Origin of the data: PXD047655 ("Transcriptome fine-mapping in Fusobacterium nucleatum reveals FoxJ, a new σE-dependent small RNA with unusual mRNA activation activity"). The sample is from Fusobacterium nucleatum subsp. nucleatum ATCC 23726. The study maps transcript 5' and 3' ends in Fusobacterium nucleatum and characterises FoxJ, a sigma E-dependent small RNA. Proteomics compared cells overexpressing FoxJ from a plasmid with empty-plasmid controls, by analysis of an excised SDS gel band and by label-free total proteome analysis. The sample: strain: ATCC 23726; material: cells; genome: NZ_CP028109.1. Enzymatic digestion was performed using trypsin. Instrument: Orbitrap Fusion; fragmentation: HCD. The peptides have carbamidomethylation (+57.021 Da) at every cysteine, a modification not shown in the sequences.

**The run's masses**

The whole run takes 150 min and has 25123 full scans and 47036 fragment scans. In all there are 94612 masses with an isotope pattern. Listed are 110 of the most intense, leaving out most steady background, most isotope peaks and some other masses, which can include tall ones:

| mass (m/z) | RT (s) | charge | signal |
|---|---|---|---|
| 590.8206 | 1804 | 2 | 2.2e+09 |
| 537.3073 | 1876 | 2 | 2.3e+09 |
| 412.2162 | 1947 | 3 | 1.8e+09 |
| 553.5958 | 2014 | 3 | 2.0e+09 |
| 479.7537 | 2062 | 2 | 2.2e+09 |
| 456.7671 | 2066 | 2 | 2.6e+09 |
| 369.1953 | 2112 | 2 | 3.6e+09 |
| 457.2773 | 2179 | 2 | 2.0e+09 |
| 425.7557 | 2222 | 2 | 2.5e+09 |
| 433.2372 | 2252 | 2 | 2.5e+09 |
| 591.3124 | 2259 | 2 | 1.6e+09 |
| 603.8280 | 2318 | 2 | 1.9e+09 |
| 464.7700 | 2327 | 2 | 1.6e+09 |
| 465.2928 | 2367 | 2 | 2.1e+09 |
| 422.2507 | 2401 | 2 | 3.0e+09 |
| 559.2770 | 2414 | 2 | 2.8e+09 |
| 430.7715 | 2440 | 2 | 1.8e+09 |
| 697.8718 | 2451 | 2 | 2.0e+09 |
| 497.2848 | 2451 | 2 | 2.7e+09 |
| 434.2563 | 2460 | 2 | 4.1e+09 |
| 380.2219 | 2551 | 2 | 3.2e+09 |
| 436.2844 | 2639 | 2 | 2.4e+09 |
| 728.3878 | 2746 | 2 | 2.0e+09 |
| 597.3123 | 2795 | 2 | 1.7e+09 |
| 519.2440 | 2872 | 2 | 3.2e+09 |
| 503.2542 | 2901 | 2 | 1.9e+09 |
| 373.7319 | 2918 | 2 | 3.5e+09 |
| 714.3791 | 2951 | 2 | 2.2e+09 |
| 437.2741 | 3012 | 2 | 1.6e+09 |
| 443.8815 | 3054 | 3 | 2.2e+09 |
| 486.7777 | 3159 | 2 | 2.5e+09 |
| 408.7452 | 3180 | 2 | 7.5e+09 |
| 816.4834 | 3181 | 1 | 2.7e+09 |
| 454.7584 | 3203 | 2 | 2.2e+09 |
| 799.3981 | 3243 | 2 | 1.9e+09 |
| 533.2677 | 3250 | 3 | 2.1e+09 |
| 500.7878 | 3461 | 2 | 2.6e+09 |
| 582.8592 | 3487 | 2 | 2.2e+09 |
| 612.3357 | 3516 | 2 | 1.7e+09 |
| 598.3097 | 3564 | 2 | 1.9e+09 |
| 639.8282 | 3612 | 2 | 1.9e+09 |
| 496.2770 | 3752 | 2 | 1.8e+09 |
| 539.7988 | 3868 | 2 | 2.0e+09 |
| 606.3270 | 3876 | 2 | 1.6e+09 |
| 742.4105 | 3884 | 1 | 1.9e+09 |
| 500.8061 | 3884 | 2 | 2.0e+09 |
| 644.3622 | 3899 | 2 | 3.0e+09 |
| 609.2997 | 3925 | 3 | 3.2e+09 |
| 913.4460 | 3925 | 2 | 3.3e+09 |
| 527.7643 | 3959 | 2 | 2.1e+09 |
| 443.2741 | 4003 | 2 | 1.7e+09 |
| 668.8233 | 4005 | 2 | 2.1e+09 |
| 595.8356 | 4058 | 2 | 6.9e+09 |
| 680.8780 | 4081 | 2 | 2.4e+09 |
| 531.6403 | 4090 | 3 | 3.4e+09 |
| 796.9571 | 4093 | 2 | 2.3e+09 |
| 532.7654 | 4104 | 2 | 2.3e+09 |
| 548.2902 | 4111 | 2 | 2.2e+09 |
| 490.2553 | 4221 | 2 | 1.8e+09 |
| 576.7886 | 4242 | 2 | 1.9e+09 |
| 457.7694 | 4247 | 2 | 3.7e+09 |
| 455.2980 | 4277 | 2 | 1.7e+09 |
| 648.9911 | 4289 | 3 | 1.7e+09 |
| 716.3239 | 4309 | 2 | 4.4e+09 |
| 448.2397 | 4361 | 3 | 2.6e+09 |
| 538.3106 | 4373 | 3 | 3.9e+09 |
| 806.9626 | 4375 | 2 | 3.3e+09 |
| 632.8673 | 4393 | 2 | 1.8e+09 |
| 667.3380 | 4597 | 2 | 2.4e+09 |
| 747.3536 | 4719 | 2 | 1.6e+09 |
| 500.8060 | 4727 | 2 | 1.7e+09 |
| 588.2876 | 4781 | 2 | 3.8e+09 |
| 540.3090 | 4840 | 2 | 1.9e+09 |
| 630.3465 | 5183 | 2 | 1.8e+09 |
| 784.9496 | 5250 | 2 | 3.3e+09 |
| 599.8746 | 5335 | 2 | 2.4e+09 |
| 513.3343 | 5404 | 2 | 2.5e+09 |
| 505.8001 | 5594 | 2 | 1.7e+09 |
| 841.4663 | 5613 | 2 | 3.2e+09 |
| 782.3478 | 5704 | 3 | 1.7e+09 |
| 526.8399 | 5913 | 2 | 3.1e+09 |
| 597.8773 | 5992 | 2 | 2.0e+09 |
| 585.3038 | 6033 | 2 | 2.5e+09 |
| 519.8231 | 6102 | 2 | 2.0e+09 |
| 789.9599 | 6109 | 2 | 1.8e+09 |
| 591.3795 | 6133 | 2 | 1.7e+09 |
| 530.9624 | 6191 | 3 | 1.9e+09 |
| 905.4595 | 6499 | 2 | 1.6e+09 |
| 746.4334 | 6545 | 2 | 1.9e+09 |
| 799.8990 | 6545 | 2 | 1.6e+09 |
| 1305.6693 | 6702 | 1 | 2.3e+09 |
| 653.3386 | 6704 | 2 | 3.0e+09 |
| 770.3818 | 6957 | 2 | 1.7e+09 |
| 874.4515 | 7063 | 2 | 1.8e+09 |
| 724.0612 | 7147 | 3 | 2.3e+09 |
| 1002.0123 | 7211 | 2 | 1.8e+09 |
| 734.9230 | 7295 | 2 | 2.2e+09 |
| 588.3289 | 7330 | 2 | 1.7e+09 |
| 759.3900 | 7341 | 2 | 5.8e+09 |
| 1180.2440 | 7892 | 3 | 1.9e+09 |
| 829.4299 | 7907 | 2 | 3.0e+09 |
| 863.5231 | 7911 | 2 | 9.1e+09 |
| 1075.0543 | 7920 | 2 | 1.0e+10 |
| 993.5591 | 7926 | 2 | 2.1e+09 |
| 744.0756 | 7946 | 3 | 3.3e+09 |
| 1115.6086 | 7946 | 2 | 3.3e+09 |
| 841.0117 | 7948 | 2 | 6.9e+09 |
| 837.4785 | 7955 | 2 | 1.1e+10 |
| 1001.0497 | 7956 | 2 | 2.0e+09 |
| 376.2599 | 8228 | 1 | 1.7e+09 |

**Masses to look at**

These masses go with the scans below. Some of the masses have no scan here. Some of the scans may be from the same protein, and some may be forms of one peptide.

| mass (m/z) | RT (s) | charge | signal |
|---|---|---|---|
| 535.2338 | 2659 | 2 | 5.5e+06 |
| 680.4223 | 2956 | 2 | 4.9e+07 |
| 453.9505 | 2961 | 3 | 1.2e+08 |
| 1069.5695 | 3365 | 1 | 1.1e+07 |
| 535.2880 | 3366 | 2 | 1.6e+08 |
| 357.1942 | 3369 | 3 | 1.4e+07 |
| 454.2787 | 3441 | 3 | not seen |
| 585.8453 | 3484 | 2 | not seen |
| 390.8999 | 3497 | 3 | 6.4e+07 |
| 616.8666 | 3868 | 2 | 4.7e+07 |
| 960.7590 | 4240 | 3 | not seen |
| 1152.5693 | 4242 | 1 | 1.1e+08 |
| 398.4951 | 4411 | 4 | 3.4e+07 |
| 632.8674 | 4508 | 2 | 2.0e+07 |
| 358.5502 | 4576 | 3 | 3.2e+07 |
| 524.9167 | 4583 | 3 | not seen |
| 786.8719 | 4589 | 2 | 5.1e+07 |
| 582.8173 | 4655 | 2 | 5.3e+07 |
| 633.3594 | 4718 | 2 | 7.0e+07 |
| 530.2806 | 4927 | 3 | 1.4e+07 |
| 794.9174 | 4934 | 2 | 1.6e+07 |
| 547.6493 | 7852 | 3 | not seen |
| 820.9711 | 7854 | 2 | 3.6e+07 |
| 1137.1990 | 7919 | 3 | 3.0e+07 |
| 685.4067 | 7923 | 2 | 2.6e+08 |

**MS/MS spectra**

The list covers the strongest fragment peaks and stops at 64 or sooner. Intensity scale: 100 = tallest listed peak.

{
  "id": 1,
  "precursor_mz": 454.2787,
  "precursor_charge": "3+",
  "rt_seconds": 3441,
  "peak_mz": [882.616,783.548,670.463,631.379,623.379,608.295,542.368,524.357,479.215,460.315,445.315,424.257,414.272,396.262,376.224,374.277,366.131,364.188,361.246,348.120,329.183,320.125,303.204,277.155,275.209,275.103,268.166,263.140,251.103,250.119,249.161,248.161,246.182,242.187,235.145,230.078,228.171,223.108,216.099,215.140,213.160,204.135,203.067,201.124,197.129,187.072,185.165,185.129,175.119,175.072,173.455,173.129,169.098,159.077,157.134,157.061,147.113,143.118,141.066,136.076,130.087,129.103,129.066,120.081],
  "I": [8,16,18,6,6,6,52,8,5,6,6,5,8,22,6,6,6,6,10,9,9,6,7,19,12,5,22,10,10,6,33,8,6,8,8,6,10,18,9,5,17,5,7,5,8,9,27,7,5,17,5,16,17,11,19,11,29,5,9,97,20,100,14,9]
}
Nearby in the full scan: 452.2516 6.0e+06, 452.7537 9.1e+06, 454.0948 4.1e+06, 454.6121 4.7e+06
Plausible peptides:
1. N(+0.98)SYLVIKPAVKK | 98%
Protein: Large ribosomal subunit protein uL3 (rplC, Q8RIF5)
Labelled peaks: 129.10 -> y1-H2O+ | 130.09 -> y1-NH3+ | 136.08 -> Y immonium | 147.11 -> y1+ | 175.07 -> a2+ | 203.07 -> b2+ | 268.17 -> int PAV | 275.21 -> y2+ | 348.12 -> b3-H2O+ | 364.19 -> int SYL | 366.13 -> b3+ | 374.28 -> y3+ | 376.22 -> int YLV | 396.26 -> int KPAV | 445.32 -> y4+ | 479.22 -> b4+ | 542.37 -> y5+ | 670.46 -> y6+ | 783.55 -> y7+ | 882.62 -> y8+

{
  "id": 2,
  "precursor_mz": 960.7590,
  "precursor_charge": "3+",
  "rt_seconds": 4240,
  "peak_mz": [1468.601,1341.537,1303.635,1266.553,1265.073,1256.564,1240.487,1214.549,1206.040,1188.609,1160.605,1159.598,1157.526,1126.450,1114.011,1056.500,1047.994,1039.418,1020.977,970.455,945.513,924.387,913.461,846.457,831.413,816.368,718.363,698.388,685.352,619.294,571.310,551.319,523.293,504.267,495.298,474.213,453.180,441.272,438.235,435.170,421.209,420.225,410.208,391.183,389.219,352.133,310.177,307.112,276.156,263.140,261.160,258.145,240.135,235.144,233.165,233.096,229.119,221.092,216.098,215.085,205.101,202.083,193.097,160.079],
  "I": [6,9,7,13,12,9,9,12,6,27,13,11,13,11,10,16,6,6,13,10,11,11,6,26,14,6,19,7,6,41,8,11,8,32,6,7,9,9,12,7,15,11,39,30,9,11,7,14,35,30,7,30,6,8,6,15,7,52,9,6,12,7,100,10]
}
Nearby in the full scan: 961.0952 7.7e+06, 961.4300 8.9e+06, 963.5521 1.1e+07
Plausible peptides: none found

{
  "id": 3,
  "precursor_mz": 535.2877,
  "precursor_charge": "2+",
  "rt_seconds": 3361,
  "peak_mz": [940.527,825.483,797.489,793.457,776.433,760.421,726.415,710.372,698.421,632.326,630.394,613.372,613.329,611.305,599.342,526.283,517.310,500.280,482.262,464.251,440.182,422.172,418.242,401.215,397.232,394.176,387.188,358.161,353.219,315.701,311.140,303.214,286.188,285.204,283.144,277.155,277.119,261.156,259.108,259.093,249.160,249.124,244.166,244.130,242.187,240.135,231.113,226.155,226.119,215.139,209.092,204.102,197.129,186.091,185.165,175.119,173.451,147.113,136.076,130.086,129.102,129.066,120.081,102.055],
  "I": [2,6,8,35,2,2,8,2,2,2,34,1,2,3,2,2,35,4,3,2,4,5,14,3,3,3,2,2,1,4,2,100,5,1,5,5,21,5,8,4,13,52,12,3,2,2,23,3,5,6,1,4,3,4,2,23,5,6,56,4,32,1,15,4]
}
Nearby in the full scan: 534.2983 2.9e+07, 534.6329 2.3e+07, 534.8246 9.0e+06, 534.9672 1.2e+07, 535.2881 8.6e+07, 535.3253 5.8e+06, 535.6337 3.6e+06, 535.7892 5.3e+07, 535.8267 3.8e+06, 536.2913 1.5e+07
Plausible peptides:
1. EFYIVDKR | 99%
Protein: UPF0735 ACT domain-containing protein FN1487 (FN1487, Q8RDM5)
Labelled peaks: 102.06 -> a1+ | 120.08 -> F immonium | 136.08 -> Y immonium | 175.12 -> y1+ | 244.13 -> int DK | 249.12 -> a2+ | 249.16 -> int YI-CO | 259.11 -> b2-H2O+ | 277.12 -> b2+ | 277.16 -> int YI | 283.14 -> int FY-CO | 285.20 -> y2-H2O+ | 286.19 -> y2-NH3+ | 303.21 -> y2+ | 311.14 -> int FY | 315.70 -> y5++ | 397.23 -> y6++ | 401.22 -> y3-NH3+ | 418.24 -> y3+ | 422.17 -> b3-H2O+ | 440.18 -> b3+ | 500.28 -> y4-NH3+ | 517.31 -> y4+ | 526.28 -> p-H2O++ | 613.37 -> y5-NH3+ | 630.39 -> y5+ | 776.43 -> y6-NH3+ | 793.46 -> y6+ | 940.53 -> y7+

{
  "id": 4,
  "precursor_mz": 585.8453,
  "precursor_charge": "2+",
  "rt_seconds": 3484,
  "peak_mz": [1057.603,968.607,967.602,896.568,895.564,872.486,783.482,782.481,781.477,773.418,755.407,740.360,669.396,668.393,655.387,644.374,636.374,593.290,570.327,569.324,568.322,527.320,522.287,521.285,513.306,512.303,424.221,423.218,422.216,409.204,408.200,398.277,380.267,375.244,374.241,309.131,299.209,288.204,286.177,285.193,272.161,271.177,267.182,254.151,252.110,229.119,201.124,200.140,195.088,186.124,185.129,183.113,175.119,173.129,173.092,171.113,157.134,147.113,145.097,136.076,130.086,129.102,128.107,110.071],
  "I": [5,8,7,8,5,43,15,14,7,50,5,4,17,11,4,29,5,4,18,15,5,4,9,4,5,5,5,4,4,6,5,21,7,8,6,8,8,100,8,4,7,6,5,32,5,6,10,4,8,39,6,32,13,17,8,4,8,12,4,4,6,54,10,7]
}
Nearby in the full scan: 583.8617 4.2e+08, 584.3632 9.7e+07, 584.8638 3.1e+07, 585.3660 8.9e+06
Plausible peptides:
1. IGKVEGIADIR | 99%
Protein: UPF0735 ACT domain-containing protein FN1487 (FN1487, Q8RDM5)
Labelled peaks: 171.11 -> b2+ | 175.12 -> y1+ | 271.18 -> y2-NH3+ | 285.19 -> int GKV | 288.20 -> y2+ | 299.21 -> b3+ | 380.27 -> b4-H2O+ | 398.28 -> b4+ | 527.32 -> b5+ | 570.33 -> y5-NH3+ | 644.37 -> y6+ | 755.41 -> y7-H2O+ | 773.42 -> y7+ | 872.49 -> y8+ | 1057.60 -> y10+

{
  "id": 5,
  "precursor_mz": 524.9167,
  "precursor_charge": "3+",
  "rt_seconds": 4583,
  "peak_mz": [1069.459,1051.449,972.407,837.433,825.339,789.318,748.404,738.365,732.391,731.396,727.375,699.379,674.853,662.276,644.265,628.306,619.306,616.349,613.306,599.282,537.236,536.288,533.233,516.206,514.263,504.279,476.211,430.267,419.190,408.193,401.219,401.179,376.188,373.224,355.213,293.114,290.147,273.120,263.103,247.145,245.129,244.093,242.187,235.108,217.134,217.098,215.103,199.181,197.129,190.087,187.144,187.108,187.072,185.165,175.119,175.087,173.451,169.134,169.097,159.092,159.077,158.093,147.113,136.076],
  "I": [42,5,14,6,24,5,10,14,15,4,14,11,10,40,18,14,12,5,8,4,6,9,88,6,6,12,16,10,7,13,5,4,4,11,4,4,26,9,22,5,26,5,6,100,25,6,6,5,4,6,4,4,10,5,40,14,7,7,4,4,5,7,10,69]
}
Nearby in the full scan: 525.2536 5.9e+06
Plausible peptides:
1. DFIKPFYEGGEDR | 99%
Protein: UPF0735 ACT domain-containing protein FN1487 (FN1487, Q8RDM5)
Labelled peaks: 136.08 -> Y immonium | 158.09 -> y1-NH3+ | 159.08 -> int EG-CO | 175.12 -> y1+ | 187.07 -> int EG | 217.13 -> int PF-CO | 235.11 -> a2+ | 242.19 -> int IK | 244.09 -> int EGG | 245.13 -> int PF | 263.10 -> b2+ | 273.12 -> y2-NH3+ | 290.15 -> y2+ | 293.11 -> int YE | 373.22 -> int KPF | 376.19 -> b3+ | 401.18 -> y3-H2O+ | 408.19 -> int PFY | 419.19 -> y3+ | 476.21 -> y4+ | 504.28 -> b4+ | 516.21 -> y5-NH3+ | 533.23 -> y5+ | 536.29 -> int KPFY | 537.24 -> int PFYE | 599.28 -> y10++ | 644.27 -> y6-H2O+ | 662.28 -> y6+ | 748.40 -> b6+ | 825.34 -> y7+ | 972.41 -> y8+ | 1051.45 -> y9-H2O+ | 1069.46 -> y9+

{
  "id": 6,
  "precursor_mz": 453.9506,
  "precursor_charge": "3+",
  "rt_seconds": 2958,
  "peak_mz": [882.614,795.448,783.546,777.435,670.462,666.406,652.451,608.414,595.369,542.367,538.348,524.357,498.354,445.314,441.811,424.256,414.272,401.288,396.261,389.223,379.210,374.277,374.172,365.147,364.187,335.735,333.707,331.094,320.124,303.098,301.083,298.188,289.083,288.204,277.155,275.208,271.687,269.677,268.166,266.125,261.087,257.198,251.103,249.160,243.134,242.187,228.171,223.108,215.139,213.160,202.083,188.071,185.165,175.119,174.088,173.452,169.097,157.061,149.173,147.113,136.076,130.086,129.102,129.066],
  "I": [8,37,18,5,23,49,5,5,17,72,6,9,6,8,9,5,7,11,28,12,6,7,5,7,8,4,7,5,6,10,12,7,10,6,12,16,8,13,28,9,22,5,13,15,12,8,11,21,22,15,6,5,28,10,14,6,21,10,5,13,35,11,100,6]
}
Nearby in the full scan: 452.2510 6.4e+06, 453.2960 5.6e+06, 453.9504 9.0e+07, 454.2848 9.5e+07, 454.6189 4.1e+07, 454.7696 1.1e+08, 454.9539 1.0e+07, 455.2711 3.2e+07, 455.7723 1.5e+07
Relative to scan 1, this peptide measures about 0.98 Da lighter. Recurring here: scan 1's y1+, y2+, y3+, y4+, y5+, y6+, y7+ and y8+. Shifted by that mass: scan 1's b2+ to 202.08, b3+ to 365.15.
Plausible peptides:
1. NSYLVIKPAVKK | 99%
Protein: Large ribosomal subunit protein uL3 (rplC, Q8RIF5)
Labelled peaks: 129.10 -> y1-H2O+ | 130.09 -> y1-NH3+ | 136.08 -> Y immonium | 147.11 -> y1+ | 174.09 -> a2+ | 202.08 -> b2+ | 257.20 -> y2-H2O+ | 268.17 -> int PAV | 271.69 -> y5++ | 275.21 -> y2+ | 335.74 -> y6++ | 364.19 -> int SYL | 365.15 -> b3+ | 374.28 -> y3+ | 396.26 -> int KPAV | 441.81 -> y8++ | 445.31 -> y4+ | 498.35 -> y9++ | 542.37 -> y5+ | 670.46 -> y6+ | 783.55 -> y7+ | 882.61 -> y8+

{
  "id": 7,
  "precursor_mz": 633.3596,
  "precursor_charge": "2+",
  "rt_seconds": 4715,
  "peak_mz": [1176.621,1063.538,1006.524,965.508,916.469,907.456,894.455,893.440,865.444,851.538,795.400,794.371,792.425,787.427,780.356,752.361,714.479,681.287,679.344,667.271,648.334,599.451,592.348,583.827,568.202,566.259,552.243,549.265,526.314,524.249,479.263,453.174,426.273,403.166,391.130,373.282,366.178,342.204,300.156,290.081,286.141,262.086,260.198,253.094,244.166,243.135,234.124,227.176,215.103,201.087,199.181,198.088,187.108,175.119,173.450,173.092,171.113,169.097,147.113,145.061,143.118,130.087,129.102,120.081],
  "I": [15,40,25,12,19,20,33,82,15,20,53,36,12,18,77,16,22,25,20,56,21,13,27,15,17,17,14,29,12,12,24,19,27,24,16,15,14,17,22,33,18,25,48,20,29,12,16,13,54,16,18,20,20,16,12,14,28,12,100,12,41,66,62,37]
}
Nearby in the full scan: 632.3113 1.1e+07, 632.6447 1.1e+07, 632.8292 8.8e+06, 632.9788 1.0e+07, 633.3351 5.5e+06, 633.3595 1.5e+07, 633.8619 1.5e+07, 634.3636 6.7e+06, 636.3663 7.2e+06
Plausible peptides:
1. VDAEHN(+0.98)LLLIK | 99%
Protein: Large ribosomal subunit protein uL3 (rplC, Q8RIF5)
Labelled peaks: 129.10 -> y1-H2O+ | 130.09 -> y1-NH3+ | 147.11 -> y1+ | 187.11 -> a2+ | 215.10 -> b2+ | 260.20 -> y2+ | 286.14 -> b3+ | 342.20 -> int N(+0.98)LL | 366.18 -> int HN(+0.98)L | 373.28 -> y3+ | 426.27 -> y7++ | 453.17 -> int DAEH | 479.26 -> int HN(+0.98)LL | 524.25 -> a5+ | 526.31 -> y9++ | 552.24 -> b5+ | 583.83 -> y10++ | 599.45 -> y5+ | 667.27 -> b6+ | 714.48 -> y6+ | 752.36 -> a7+ | 780.36 -> b7+ | 851.54 -> y7+ | 865.44 -> a8+ | 893.44 -> b8+ | 1006.52 -> b9+

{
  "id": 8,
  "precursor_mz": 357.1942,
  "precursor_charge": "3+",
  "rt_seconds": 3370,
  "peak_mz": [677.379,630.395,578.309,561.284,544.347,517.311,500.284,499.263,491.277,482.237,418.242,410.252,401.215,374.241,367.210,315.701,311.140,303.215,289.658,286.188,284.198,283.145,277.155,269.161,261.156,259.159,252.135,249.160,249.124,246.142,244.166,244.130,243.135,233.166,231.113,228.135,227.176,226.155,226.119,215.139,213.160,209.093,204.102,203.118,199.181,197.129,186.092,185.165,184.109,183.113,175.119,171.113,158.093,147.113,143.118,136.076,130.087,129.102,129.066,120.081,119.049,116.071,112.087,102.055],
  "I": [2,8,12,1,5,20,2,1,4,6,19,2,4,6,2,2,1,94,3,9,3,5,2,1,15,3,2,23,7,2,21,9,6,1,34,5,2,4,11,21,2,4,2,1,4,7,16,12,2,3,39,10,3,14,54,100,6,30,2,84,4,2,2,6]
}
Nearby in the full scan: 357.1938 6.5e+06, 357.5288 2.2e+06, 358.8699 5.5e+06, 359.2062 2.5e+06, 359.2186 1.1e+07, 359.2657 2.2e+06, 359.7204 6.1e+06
The same neutral mass as scan 3, at another charge and at about the same time. The peaks in common include that scan's y1+, y2+, y3+, y4+, y5+ and y5++.
Plausible peptides:
1. EFYIVDKR | 99%
Protein: UPF0735 ACT domain-containing protein FN1487 (FN1487, Q8RDM5)
Labelled peaks: 102.06 -> a1+ | 112.09 -> R-NH3 immonium | 120.08 -> F immonium | 136.08 -> Y immonium | 158.09 -> y1-NH3+ | 175.12 -> y1+ | 185.17 -> int IV-CO | 213.16 -> int IV | 244.13 -> int DK | 249.12 -> a2+ | 249.16 -> int YI-CO | 259.16 -> y4++ | 277.16 -> int YI | 283.15 -> int FY-CO | 286.19 -> y2-NH3+ | 303.22 -> y2+ | 311.14 -> int FY | 315.70 -> y5++ | 401.22 -> y3-NH3+ | 418.24 -> y3+ | 500.28 -> y4-NH3+ | 517.31 -> y4+ | 630.40 -> y5+

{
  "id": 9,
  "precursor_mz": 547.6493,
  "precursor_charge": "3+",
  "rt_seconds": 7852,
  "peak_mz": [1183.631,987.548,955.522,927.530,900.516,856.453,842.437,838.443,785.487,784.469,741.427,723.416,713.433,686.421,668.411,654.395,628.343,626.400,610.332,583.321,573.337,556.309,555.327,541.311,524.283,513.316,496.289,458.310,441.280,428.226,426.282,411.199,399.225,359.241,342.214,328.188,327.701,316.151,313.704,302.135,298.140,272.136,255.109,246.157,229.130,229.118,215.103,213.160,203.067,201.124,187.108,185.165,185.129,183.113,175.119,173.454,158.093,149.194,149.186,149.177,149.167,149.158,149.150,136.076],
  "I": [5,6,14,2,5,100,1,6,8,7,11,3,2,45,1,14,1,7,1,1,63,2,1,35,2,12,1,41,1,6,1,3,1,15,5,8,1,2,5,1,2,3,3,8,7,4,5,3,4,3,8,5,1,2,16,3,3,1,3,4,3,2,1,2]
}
Plausible peptides:
1. DRVGILSDVLDVIAR | 99%
Protein: UPF0735 ACT domain-containing protein FN1487 (FN1487, Q8RDM5)
Labelled peaks: 158.09 -> y1-NH3+ | 175.12 -> y1+ | 183.11 -> int LS-H2O | 185.13 -> int IA | 185.17 -> int VL-CO | 187.11 -> int DV-CO | 201.12 -> int LS | 203.07 -> int SD | 213.16 -> int VL | 215.10 -> int DV | 229.12 -> int LD | 229.13 -> y2-NH3+ | 246.16 -> y2+ | 255.11 -> b2-NH3+ | 272.14 -> b2+ | 298.14 -> int LSD-H2O | 302.14 -> int SDV | 316.15 -> int LSD | 327.70 -> b6++ | 328.19 -> int DVL | 342.21 -> y3-NH3+ | 359.24 -> y3+ | 399.23 -> int DVIA | 411.20 -> b4-NH3+ | 426.28 -> int RVGI | 428.23 -> b4+ | 441.28 -> y4-NH3+ | 458.31 -> y4+ | 513.32 -> a5+ | 524.28 -> b5-NH3+ | 541.31 -> b5+ | 555.33 -> y5-H2O+ | 556.31 -> y5-NH3+ | 573.34 -> y5+ | 583.32 -> b11-H2O++ | 626.40 -> a6+ | 654.40 -> b6+ | 668.41 -> y6-H2O+ | 686.42 -> y6+ | 713.43 -> a7+ | 723.42 -> b7-H2O+ | 741.43 -> b7+ | 785.49 -> y7+ | 838.44 -> b8-H2O+ | 856.45 -> b8+ | 900.52 -> y8+ | 927.53 -> a9+ | 955.52 -> b9+ | 987.55 -> y9+ | 1183.63 -> b11+

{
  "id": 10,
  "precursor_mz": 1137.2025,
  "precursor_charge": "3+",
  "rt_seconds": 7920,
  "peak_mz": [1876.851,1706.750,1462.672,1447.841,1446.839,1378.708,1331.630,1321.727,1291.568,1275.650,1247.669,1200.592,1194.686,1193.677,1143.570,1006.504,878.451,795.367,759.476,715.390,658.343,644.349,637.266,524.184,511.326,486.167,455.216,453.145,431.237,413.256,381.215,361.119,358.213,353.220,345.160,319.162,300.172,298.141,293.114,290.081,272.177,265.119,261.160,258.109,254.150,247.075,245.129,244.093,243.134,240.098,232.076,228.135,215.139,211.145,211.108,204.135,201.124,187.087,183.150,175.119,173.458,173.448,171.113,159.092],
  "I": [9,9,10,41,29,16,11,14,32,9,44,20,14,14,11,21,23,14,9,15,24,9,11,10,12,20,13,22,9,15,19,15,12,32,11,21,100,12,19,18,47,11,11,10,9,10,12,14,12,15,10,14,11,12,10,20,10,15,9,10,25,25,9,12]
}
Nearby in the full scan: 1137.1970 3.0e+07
Plausible peptides:
1. LWIACEYIANGIEYIATHPDFNCPLEN(+0.98)GK | 70%
Protein: Putative HAD hydrolase, TIGR01457 family (HMPREF0397_0435, D5RB50), if the peptide is right
Labelled peaks: 159.09 -> W immonium | 204.14 -> y2+ | 272.18 -> a2+ | 300.17 -> b2+ | 319.16 -> y3+ | 345.16 -> int IAC | 361.12 -> int ACE | 413.26 -> b3+ | 453.15 -> int CEY | 455.22 -> int PLEN(+0.98) | 524.18 -> int ACEY | 658.34 -> y6+ | 1291.57 -> y11+ | 1876.85 -> y16+

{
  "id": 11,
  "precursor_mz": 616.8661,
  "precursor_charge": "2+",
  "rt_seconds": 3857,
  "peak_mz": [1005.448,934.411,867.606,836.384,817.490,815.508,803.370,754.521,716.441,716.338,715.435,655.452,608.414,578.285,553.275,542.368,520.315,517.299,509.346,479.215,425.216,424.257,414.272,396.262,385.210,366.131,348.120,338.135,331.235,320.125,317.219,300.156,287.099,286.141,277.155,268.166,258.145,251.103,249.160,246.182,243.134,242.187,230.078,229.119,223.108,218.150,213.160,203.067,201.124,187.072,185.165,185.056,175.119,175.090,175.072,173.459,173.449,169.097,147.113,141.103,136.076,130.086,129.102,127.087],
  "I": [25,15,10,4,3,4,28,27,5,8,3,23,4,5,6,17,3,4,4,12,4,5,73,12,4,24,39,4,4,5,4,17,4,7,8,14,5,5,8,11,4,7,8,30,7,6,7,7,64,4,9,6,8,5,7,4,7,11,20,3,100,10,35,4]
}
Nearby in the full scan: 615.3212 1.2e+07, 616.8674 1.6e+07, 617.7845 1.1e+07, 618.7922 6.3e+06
Relative to scan 1, the neutral mass is about 128.10 Da lighter. Recurring here: scan 1's b2+, b3+, b4+ and y1+. Moved by the same mass: that scan's y3+ to 246.18 (y2+ here), y4+ to 317.22 (y3+ here), y5+ to 414.27 (y4+ here), y6+ to 542.37 (y5+ here), y7+ to 655.45 (y6+ here).
Plausible peptides:
1. N(+0.98)SYLVIKPAVK | 99%
Protein: Large ribosomal subunit protein uL3 (rplC, Q8RIF5)
Labelled peaks: 129.10 -> y1-H2O+ | 130.09 -> y1-NH3+ | 136.08 -> Y immonium | 141.10 -> int PA-CO | 147.11 -> y1+ | 169.10 -> int PA | 175.07 -> a2+ | 185.06 -> b2-H2O+ | 185.17 -> int LV-CO | 203.07 -> b2+ | 213.16 -> int LV | 223.11 -> int SY-CO | 242.19 -> int IK | 246.18 -> y2+ | 249.16 -> int YL-CO | 251.10 -> int SY | 268.17 -> int PAV | 277.16 -> int YL | 317.22 -> y3+ | 338.14 -> a3+ | 348.12 -> b3-H2O+ | 366.13 -> b3+ | 396.26 -> y4-H2O+ | 414.27 -> y4+ | 479.22 -> b4+ | 542.37 -> y5+ | 578.29 -> b5+ | 655.45 -> y6+ | 754.52 -> y7+ | 867.61 -> y8+

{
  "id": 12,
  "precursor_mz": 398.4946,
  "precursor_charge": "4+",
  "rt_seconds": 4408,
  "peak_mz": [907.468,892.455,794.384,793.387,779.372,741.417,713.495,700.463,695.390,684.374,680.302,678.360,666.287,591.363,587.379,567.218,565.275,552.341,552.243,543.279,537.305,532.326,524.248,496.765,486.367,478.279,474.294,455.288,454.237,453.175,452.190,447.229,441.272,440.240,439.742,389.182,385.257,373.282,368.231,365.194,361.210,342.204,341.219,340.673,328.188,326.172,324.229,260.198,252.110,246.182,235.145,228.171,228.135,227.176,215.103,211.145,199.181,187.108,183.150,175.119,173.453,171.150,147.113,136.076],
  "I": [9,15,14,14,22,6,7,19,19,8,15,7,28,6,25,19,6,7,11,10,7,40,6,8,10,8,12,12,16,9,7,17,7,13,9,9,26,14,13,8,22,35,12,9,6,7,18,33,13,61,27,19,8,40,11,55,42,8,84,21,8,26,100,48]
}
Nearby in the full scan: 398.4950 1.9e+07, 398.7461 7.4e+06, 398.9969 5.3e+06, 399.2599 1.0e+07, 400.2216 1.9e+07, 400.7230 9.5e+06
Against scan 7, the neutral mass is about 325.24 Da heavier. The peaks in common include scan 7's y1+, y2+ and y3+.
Plausible peptides:
1. VVKVDAEHNLLLIK | 99%
Protein: Large ribosomal subunit protein uL3 (rplC, Q8RIF5)
Labelled peaks: 147.11 -> y1+ | 171.15 -> a2+ | 260.20 -> y2+ | 373.28 -> y3+ | 439.74 -> b8++ | 486.37 -> y4+ | 496.77 -> b9++ | 713.50 -> y6+ | 741.42 -> b7+

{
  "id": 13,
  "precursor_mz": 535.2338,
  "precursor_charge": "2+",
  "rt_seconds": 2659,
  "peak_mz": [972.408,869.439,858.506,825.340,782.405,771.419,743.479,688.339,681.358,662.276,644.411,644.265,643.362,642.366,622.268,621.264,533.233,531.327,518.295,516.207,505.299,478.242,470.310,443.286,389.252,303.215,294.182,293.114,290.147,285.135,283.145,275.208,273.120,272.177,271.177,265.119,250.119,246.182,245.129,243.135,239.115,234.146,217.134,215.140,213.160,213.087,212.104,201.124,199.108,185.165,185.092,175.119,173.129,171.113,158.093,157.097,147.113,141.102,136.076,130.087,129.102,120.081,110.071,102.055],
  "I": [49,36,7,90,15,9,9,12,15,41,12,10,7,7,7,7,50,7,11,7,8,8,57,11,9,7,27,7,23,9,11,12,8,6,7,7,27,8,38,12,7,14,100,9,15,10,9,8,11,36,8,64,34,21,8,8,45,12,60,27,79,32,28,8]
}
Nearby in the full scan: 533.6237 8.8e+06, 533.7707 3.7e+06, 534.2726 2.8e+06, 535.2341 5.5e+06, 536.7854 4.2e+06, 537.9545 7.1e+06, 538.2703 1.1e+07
Compared with scan 5, the neutral mass is about 503.28 Da lighter. Shared peaks include scan 5's y1+, y2+, y5+, y6+, y7+ and y8+. Moved by the same mass: that scan's b6+ to 245.13 (b2+ here).
Plausible peptides:
1. PFYEGGEDR | 99%
Protein: UPF0735 ACT domain-containing protein FN1487 (FN1487, Q8RDM5)
Labelled peaks: 102.06 -> E immonium | 120.08 -> F immonium | 136.08 -> Y immonium | 158.09 -> y1-NH3+ | 175.12 -> y1+ | 217.13 -> a2+ | 245.13 -> b2+ | 265.12 -> int YE-CO | 273.12 -> y2-NH3+ | 290.15 -> y2+ | 293.11 -> int YE | 516.21 -> y5-NH3+ | 533.23 -> y5+ | 644.27 -> y6-H2O+ | 662.28 -> y6+ | 825.34 -> y7+ | 972.41 -> y8+

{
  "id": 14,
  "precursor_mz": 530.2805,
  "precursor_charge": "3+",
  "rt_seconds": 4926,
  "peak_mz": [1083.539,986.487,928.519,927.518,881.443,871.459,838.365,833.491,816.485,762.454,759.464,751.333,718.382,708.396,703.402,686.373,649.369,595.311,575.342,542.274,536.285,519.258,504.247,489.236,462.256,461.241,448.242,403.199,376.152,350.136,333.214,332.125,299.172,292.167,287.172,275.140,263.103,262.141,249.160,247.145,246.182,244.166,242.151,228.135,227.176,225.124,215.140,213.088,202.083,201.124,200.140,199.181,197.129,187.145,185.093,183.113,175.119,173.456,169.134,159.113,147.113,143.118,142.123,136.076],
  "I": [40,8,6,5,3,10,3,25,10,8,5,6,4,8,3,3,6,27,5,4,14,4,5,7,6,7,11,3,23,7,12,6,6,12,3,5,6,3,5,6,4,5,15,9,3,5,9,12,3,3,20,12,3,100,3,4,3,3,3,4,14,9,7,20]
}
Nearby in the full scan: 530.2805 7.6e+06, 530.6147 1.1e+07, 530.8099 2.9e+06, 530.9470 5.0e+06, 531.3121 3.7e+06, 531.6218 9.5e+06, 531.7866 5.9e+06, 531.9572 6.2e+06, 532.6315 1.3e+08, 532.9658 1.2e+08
Plausible peptides:
1. TIYKPDYIFDSVK | 99%
Protein: Putative HAD hydrolase, TIGR01457 family (HMPREF0397_0435, D5RB50)
Labelled peaks: 136.08 -> Y immonium | 147.11 -> y1+ | 185.09 -> int PD-CO | 187.15 -> a2+ | 197.13 -> b2-H2O+ | 213.09 -> int PD | 215.14 -> b2+ | 246.18 -> y2+ | 263.10 -> int FD | 292.17 -> int YK | 332.13 -> int FDS-H2O | 333.21 -> y3+ | 350.14 -> int FDS | 376.15 -> int PDY | 448.24 -> y4+ | 489.24 -> int PDYI | 504.25 -> int YKPD | 542.27 -> y9++ | 595.31 -> y5+ | 708.40 -> y6+ | 718.38 -> b6+ | 751.33 -> int PDYIFD | 871.46 -> y7+ | 881.44 -> b7+ | 986.49 -> y8+ | 1083.54 -> y9+
Probably mixed in: LQIQLSLDK, 2+, precursor 529.32. Ions: 242.15 -> b2+ | 262.14 -> y2+ | 462.26 -> y4+ | 575.34 -> y5+ | 703.40 -> y6+ | 816.49 -> y7+

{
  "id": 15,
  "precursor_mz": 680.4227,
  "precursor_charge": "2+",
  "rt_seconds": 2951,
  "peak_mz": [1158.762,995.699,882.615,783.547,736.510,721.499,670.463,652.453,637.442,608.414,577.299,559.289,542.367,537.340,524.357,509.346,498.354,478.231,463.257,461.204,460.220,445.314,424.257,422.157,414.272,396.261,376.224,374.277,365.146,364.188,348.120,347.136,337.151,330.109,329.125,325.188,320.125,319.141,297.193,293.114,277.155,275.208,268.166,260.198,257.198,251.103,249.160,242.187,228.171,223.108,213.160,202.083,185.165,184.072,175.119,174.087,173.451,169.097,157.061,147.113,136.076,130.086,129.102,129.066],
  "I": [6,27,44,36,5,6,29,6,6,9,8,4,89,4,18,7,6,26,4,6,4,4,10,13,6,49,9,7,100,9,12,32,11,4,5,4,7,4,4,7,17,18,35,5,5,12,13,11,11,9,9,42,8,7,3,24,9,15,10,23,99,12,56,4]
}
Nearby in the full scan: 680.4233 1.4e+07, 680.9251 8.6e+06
The same neutral mass as scan 6, at another charge and at about the same time. The peaks in common include that scan's y2+, y3+, y4+, y5+, y6+, y7+, y8+ and y9++.
Plausible peptides:
1. NSYLVIKPAVKK | 99%
Protein: Large ribosomal subunit protein uL3 (rplC, Q8RIF5)
Labelled peaks: 129.10 -> y1-H2O+ | 130.09 -> y1-NH3+ | 136.08 -> Y immonium | 147.11 -> y1+ | 169.10 -> int PA | 174.09 -> a2+ | 184.07 -> b2-H2O+ | 185.17 -> int LV-CO | 202.08 -> b2+ | 213.16 -> int LV | 223.11 -> int SY-CO | 228.17 -> int VK | 242.19 -> int IK | 249.16 -> int YL-CO | 251.10 -> int SY | 257.20 -> y2-H2O+ | 268.17 -> int PAV | 275.21 -> y2+ | 277.16 -> int YL | 297.19 -> int KPA | 337.15 -> a3+ | 347.14 -> b3-H2O+ | 348.12 -> b3-NH3+ | 364.19 -> int SYL | 365.15 -> b3+ | 374.28 -> y3+ | 376.22 -> int YLV | 396.26 -> int KPAV | 445.31 -> y4+ | 460.22 -> b4-H2O+ | 461.20 -> b4-NH3+ | 463.26 -> int SYLV | 478.23 -> b4+ | 498.35 -> y9++ | 542.37 -> y5+ | 559.29 -> b5-H2O+ | 577.30 -> b5+ | 670.46 -> y6+ | 783.55 -> y7+ | 882.62 -> y8+ | 995.70 -> y9+ | 1158.76 -> y10+

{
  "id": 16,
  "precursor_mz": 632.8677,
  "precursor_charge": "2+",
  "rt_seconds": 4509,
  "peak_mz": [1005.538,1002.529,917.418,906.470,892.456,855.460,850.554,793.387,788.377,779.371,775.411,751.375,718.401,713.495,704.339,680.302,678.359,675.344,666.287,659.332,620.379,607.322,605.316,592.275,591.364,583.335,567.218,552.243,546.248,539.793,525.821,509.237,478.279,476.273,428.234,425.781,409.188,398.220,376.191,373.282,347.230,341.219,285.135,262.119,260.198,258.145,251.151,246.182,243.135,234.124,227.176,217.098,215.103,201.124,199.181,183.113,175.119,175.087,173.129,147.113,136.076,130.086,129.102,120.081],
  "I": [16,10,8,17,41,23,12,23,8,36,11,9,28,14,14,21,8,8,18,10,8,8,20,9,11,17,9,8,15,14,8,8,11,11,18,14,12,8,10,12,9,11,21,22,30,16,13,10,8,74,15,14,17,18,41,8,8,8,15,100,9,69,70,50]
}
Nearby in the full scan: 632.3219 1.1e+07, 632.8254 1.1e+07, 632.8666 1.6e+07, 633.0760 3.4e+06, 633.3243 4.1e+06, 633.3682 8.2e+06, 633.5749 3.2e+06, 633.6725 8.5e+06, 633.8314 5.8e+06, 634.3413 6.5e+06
Compared with scan 7, the neutral mass is about 0.98 Da lighter. Shared peaks include that scan's b2+, b5+, y1+, y2+ and y3+. Moved by the same mass: that scan's b6+ to 666.29, b7+ to 779.37, b8+ to 892.46, b9+ to 1005.54, y6+ to 713.50.
Plausible peptides:
1. VDAEHNLLLIK | 99%
Protein: Large ribosomal subunit protein uL3 (rplC, Q8RIF5)
Labelled peaks: 129.10 -> y1-H2O+ | 130.09 -> y1-NH3+ | 147.11 -> y1+ | 215.10 -> b2+ | 258.15 -> a3+ | 260.20 -> y2+ | 341.22 -> int NLL | 373.28 -> y3+ | 425.78 -> y7++ | 478.28 -> int HNLL | 525.82 -> y9++ | 552.24 -> b5+ | 583.34 -> y10++ | 666.29 -> b6+ | 713.50 -> y6+ | 751.38 -> a7+ | 779.37 -> b7+ | 850.55 -> y7+ | 892.46 -> b8+ | 1005.54 -> b9+
Probably mixed in: NFFHLEETVK, 2+, precursor 632.32. Ions: 246.18 -> y2+ | 262.12 -> b2+ | 347.23 -> y3+ | 409.19 -> b3+ | 476.27 -> y4+ | 546.25 -> b4+ | 605.32 -> y5+ | 659.33 -> b5+ | 718.40 -> y6+ | 788.38 -> b6+ | 855.46 -> y7+ | 917.42 -> b7+ | 1002.53 -> y8+

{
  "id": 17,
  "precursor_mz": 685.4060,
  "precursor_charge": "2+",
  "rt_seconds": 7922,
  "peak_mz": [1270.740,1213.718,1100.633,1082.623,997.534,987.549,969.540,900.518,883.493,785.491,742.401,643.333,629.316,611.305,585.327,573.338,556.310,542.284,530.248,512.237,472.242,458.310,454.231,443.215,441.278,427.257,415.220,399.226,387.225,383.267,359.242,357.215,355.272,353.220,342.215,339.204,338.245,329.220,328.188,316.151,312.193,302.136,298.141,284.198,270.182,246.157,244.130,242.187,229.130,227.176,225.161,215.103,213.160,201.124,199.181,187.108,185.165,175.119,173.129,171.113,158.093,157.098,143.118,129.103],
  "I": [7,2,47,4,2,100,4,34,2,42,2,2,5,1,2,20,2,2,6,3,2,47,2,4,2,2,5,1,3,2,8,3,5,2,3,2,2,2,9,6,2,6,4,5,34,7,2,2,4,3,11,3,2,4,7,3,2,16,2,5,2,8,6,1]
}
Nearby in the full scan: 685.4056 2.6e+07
Against scan 9, the neutral mass is about 271.13 Da lighter. Recurring here: that scan's y1+, y2+, y3+, y4+, y5+, y7+, y8+ and y9+. Moved by the same mass: that scan's b4+ to 157.10 (b2+ here), b5+ to 270.18 (b3+ here), b6+ to 383.27 (b4+ here), b8+ to 585.33 (b6+ here).
Plausible peptides:
1. VGILSDVLDVIAR | 99%
Protein: UPF0735 ACT domain-containing protein FN1487 (FN1487, Q8RDM5)
Labelled peaks: 129.10 -> a2+ | 143.12 -> int GI-CO | 157.10 -> b2+ | 158.09 -> y1-NH3+ | 171.11 -> int GI | 173.13 -> int LS-CO | 175.12 -> y1+ | 185.17 -> int VL-CO | 187.11 -> int DV-CO | 199.18 -> int IL-CO | 201.12 -> int LS | 213.16 -> int VL | 215.10 -> int DV | 227.18 -> int IL | 229.13 -> y2-NH3+ | 242.19 -> a3+ | 246.16 -> y2+ | 270.18 -> b3+ | 284.20 -> int GIL | 298.14 -> int LSD-H2O | 302.14 -> int SDV | 316.15 -> int LSD | 328.19 -> int DVL | 342.22 -> y3-NH3+ | 355.27 -> a4+ | 359.24 -> y3+ | 383.27 -> b4+ | 399.23 -> int DVIA | 415.22 -> int LSDV | 427.26 -> int VLDV | 443.22 -> int DVLD | 458.31 -> y4+ | 556.31 -> y5-NH3+ | 573.34 -> y5+ | 585.33 -> b6+ | 785.49 -> y7+ | 883.49 -> y8-NH3+ | 900.52 -> y8+ | 969.54 -> y9-H2O+ | 987.55 -> y9+ | 1082.62 -> y10-H2O+ | 1100.63 -> y10+ | 1213.72 -> y11+ | 1270.74 -> y12+

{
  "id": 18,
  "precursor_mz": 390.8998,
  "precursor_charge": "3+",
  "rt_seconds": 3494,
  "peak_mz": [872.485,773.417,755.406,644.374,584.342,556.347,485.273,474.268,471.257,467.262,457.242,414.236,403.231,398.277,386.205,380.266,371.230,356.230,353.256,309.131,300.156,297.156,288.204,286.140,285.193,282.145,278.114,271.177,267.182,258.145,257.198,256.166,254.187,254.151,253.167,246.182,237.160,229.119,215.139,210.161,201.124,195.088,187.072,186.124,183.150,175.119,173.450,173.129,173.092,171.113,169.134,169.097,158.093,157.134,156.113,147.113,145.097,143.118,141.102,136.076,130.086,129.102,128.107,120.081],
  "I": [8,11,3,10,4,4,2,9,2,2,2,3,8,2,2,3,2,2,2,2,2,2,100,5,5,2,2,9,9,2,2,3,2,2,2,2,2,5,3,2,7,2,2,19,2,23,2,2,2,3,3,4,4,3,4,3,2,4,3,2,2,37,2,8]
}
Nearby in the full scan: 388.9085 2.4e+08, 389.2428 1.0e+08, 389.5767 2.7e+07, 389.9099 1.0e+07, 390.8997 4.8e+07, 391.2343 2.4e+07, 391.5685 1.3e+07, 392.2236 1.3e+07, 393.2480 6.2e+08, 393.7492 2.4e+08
The same neutral mass as scan 4, in a different charge state and at about the same time. The peaks in common include that scan's b2+, b4+, y1+, y2+, y6+, y7+ and y8+.
Plausible peptides:
1. IGKVEGIADIR | 99%
Protein: UPF0735 ACT domain-containing protein FN1487 (FN1487, Q8RDM5)
Labelled peaks: 141.10 -> b3-H2O++ | 143.12 -> a2+ | 158.09 -> y1-NH3+ | 171.11 -> b2+ | 175.12 -> y1+ | 186.12 -> int GK | 187.07 -> int EG | 201.12 -> int VE-CO | 229.12 -> int VE | 271.18 -> y2-NH3+ | 282.15 -> int EGI-H2O | 285.19 -> int GKV | 286.14 -> int VEG | 288.20 -> y2+ | 300.16 -> int EGI | 380.27 -> b4-H2O+ | 386.21 -> y3-NH3+ | 398.28 -> b4+ | 403.23 -> y3+ | 414.24 -> int GKVE | 457.24 -> y4-NH3+ | 474.27 -> y4+ | 556.35 -> a6+ | 584.34 -> b6+ | 644.37 -> y6+ | 755.41 -> y7-H2O+ | 773.42 -> y7+ | 872.49 -> y8+

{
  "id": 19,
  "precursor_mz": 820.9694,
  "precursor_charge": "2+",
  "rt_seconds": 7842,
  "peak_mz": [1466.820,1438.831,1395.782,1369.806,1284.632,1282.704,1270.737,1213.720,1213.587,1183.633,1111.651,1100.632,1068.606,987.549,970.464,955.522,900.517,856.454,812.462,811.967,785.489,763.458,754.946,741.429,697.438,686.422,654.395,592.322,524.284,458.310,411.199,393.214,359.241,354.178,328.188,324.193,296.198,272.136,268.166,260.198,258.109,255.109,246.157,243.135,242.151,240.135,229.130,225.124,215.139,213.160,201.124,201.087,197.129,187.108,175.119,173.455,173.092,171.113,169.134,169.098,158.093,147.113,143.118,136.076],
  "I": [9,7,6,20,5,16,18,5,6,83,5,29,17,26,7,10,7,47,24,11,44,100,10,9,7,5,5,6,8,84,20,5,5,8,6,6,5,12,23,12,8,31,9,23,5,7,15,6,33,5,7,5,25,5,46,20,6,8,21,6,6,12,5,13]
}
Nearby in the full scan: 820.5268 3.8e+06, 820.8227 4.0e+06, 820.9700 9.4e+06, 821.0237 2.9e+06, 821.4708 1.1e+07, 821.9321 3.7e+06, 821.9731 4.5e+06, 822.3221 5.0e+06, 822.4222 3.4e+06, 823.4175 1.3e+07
Same neutral mass as scan 9, at another charge and at about the same time. Recurring here: scan 9's y1+, y2+, y3+, y4+, y6+, y7+, y8+ and y9+.
Plausible peptides:
1. DRVGILSDVLDVIAR | 99%
Protein: UPF0735 ACT domain-containing protein FN1487 (FN1487, Q8RDM5)
Labelled peaks: 143.12 -> int GI-CO | 158.09 -> y1-NH3+ | 171.11 -> int GI | 175.12 -> y1+ | 201.12 -> int LS | 213.16 -> int VL | 229.13 -> y2-NH3+ | 246.16 -> y2+ | 255.11 -> b2-NH3+ | 272.14 -> b2+ | 328.19 -> int DVL | 354.18 -> b3-NH3+ | 359.24 -> y3+ | 411.20 -> b4-NH3+ | 458.31 -> y4+ | 524.28 -> b5-NH3+ | 592.32 -> b11++ | 654.40 -> b6+ | 686.42 -> y6+ | 741.43 -> b7+ | 754.95 -> y14-NH3++ | 763.46 -> y14++ | 785.49 -> y7+ | 811.97 -> p-H2O++ | 812.46 -> p-NH3++ | 856.45 -> b8+ | 900.52 -> y8+ | 955.52 -> b9+ | 987.55 -> y9+ | 1068.61 -> b10+ | 1100.63 -> y10+ | 1183.63 -> b11+ | 1213.72 -> y11+ | 1270.74 -> y12+ | 1282.70 -> b12+ | 1369.81 -> y13+ | 1395.78 -> b13+ | 1438.83 -> a14+ | 1466.82 -> b14+

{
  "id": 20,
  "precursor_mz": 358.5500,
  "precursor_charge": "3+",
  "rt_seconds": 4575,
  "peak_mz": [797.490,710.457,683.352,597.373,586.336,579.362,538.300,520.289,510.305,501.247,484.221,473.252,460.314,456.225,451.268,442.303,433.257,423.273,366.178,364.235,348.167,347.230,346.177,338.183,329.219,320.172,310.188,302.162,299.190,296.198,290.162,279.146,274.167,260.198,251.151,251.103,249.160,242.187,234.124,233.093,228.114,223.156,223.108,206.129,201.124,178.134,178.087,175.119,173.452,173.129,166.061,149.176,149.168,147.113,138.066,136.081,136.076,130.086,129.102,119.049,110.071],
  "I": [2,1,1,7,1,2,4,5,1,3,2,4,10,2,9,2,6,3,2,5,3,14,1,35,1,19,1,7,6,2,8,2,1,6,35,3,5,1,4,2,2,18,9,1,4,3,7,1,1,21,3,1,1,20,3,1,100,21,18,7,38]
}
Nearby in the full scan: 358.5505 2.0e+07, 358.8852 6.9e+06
Plausible peptides:
1. IYSLHLSLK | 99%
Protein: UPF0735 ACT domain-containing protein FN1487 (FN1487, Q8RDM5)
Labelled peaks: 110.07 -> H immonium | 129.10 -> y1-H2O+ | 130.09 -> y1-NH3+ | 136.08 -> Y immonium | 147.11 -> y1+ | 173.13 -> int SL-CO | 201.12 -> int SL | 223.11 -> int YS-CO | 223.16 -> int LH-CO | 233.09 -> int YS-H2O | 242.19 -> y2-H2O+ | 249.16 -> a2+ | 251.10 -> int YS | 251.15 -> int LH | 260.20 -> y2+ | 299.19 -> y5++ | 320.17 -> int SLH-H2O | 329.22 -> y3-H2O+ | 338.18 -> int SLH | 346.18 -> b3-H2O+ | 347.23 -> y3+ | 364.24 -> int LHL | 442.30 -> y4-H2O+ | 451.27 -> int SLHL | 460.31 -> y4+ | 501.25 -> int YSLH | 579.36 -> y5-H2O+ | 597.37 -> y5+ | 710.46 -> y6+ | 797.49 -> y7+

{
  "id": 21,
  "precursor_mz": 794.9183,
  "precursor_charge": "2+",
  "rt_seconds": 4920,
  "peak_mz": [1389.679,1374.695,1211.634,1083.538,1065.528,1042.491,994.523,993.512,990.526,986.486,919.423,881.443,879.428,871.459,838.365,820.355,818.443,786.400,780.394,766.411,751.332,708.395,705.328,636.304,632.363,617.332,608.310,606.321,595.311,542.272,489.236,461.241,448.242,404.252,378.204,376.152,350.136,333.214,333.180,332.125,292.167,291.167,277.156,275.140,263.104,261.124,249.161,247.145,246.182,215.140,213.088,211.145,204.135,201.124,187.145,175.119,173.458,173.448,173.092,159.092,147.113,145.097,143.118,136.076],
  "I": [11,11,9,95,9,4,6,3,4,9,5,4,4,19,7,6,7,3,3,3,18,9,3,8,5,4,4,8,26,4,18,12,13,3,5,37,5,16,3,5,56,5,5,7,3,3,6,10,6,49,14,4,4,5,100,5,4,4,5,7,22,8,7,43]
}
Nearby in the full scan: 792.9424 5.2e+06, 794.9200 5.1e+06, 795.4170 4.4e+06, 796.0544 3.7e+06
Same neutral mass as scan 14, in a different charge state and at about the same time. Recurring here: that scan's y3+, y4+, y5+, y6+, y7+, y8+, y9+ and y9++.
Plausible peptides:
1. TIYKPDYIFDSVK | 99%
Protein: Putative HAD hydrolase, TIGR01457 family (HMPREF0397_0435, D5RB50)
Labelled peaks: 136.08 -> Y immonium | 147.11 -> y1+ | 187.15 -> a2+ | 213.09 -> int PD | 215.14 -> b2+ | 246.18 -> y2+ | 249.16 -> int IY-CO | 263.10 -> int FD | 277.16 -> int IY | 292.17 -> int YK | 332.13 -> int FDS-H2O | 333.21 -> y3+ | 350.14 -> int FDS | 376.15 -> int PDY | 378.20 -> b3+ | 448.24 -> y4+ | 489.24 -> int PDYI | 542.27 -> y9++ | 595.31 -> y5+ | 606.32 -> y10++ | 636.30 -> int PDYIF | 708.40 -> y6+ | 751.33 -> int PDYIFD | 786.40 -> p-NH3++ | 871.46 -> y7+ | 881.44 -> b7+ | 986.49 -> y8+ | 994.52 -> b8+ | 1065.53 -> y9-H2O+ | 1083.54 -> y9+ | 1211.63 -> y10+ | 1374.70 -> y11+

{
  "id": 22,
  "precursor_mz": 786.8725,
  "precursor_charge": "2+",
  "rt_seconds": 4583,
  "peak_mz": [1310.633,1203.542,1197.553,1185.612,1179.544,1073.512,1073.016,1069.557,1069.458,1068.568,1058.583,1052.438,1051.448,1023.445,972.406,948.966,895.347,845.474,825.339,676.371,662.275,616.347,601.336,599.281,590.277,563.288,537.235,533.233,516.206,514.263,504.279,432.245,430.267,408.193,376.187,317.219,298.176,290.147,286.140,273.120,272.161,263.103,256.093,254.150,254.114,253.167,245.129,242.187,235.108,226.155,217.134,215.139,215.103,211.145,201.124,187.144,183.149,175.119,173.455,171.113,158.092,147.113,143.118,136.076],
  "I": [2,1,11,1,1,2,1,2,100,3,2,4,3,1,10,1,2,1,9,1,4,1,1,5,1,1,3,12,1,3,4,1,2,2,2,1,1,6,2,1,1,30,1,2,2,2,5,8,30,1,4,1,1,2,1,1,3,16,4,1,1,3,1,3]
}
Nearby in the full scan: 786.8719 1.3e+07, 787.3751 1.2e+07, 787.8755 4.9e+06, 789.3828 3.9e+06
Same neutral mass as scan 5, in a different charge state and at about the same time. The peaks in common include scan 5's y1+, y2+, y5+, y6+, y7+, y8+, y9+ and y10++.
Plausible peptides:
1. DFIKPFYEGGEDR | 99%
Protein: UPF0735 ACT domain-containing protein FN1487 (FN1487, Q8RDM5)
Labelled peaks: 136.08 -> Y immonium | 158.09 -> y1-NH3+ | 175.12 -> y1+ | 217.13 -> int PF-CO | 226.16 -> int KP | 235.11 -> a2+ | 242.19 -> int IK | 245.13 -> int PF | 263.10 -> b2+ | 273.12 -> y2-NH3+ | 290.15 -> y2+ | 376.19 -> b3+ | 408.19 -> int PFY | 504.28 -> b4+ | 516.21 -> y5-NH3+ | 533.23 -> y5+ | 537.24 -> int PFYE | 590.28 -> y10-H2O++ | 599.28 -> y10++ | 601.34 -> b5+ | 662.28 -> y6+ | 825.34 -> y7+ | 972.41 -> y8+ | 1051.45 -> y9-H2O+ | 1052.44 -> y9-NH3+ | 1069.46 -> y9+ | 1179.54 -> y10-H2O+ | 1197.55 -> y10+ | 1310.63 -> y11+

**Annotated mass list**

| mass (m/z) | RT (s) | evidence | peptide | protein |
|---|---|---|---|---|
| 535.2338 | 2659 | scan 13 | PFYEGGEDR | FN1487 |
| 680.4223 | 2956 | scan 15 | NSYLVIKPAVKK | rplC |
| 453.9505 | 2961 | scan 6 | NSYLVIKPAVKK | rplC |
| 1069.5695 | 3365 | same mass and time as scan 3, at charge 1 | EFYIVDKR | FN1487 |
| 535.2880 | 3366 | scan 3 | EFYIVDKR | FN1487 |
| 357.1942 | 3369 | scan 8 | EFYIVDKR | FN1487 |
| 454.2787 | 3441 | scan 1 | N(+0.98)SYLVIKPAVKK | rplC |
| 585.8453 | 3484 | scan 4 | IGKVEGIADIR | FN1487 |
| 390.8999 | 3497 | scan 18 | IGKVEGIADIR | FN1487 |
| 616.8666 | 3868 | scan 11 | N(+0.98)SYLVIKPAVK | rplC |
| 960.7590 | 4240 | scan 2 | unknown | - |
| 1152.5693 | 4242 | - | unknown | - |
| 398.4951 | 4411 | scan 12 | VVKVDAEHNLLLIK | rplC |
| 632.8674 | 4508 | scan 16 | VDAEHNLLLIK | rplC |
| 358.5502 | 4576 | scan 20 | IYSLHLSLK | FN1487 |
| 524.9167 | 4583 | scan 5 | DFIKPFYEGGEDR | FN1487 |
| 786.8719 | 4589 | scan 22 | DFIKPFYEGGEDR | FN1487 |
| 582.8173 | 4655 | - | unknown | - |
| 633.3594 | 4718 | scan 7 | VDAEHN(+0.98)LLLIK | rplC |
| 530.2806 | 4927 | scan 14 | TIYKPDYIFDSVK | Putative HAD hydrolase, TIGR01457 family (D5RB50) |
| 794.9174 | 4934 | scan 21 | TIYKPDYIFDSVK | Putative HAD hydrolase, TIGR01457 family (D5RB50) |
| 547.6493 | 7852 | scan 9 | DRVGILSDVLDVIAR | FN1487 |
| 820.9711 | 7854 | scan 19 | DRVGILSDVLDVIAR | FN1487 |
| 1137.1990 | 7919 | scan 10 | LWIACEYIANGIEYIATHPDFNCPLEN(+0.98)GK (uncertain) | Putative HAD hydrolase, TIGR01457 family (D5RB50), if the peptide is right |
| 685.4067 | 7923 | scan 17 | VGILSDVLDVIAR | FN1487 |

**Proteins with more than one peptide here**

- Scans 1, 6, 7, 11, 12, 15 and 16: 4 peptides of Large ribosomal subunit protein uL3 (rplC, Q8RIF5). These scans cover residues 176-189 and 197-208 of its 211 residues.
- Scans 3, 4, 5, 8, 9, 13, 17, 18, 19, 20 and 22: 7 peptides of UPF0735 ACT domain-containing protein FN1487 (FN1487, Q8RDM5). These scans cover residues 12-19, 61-97 and 138-148 of its 153 residues.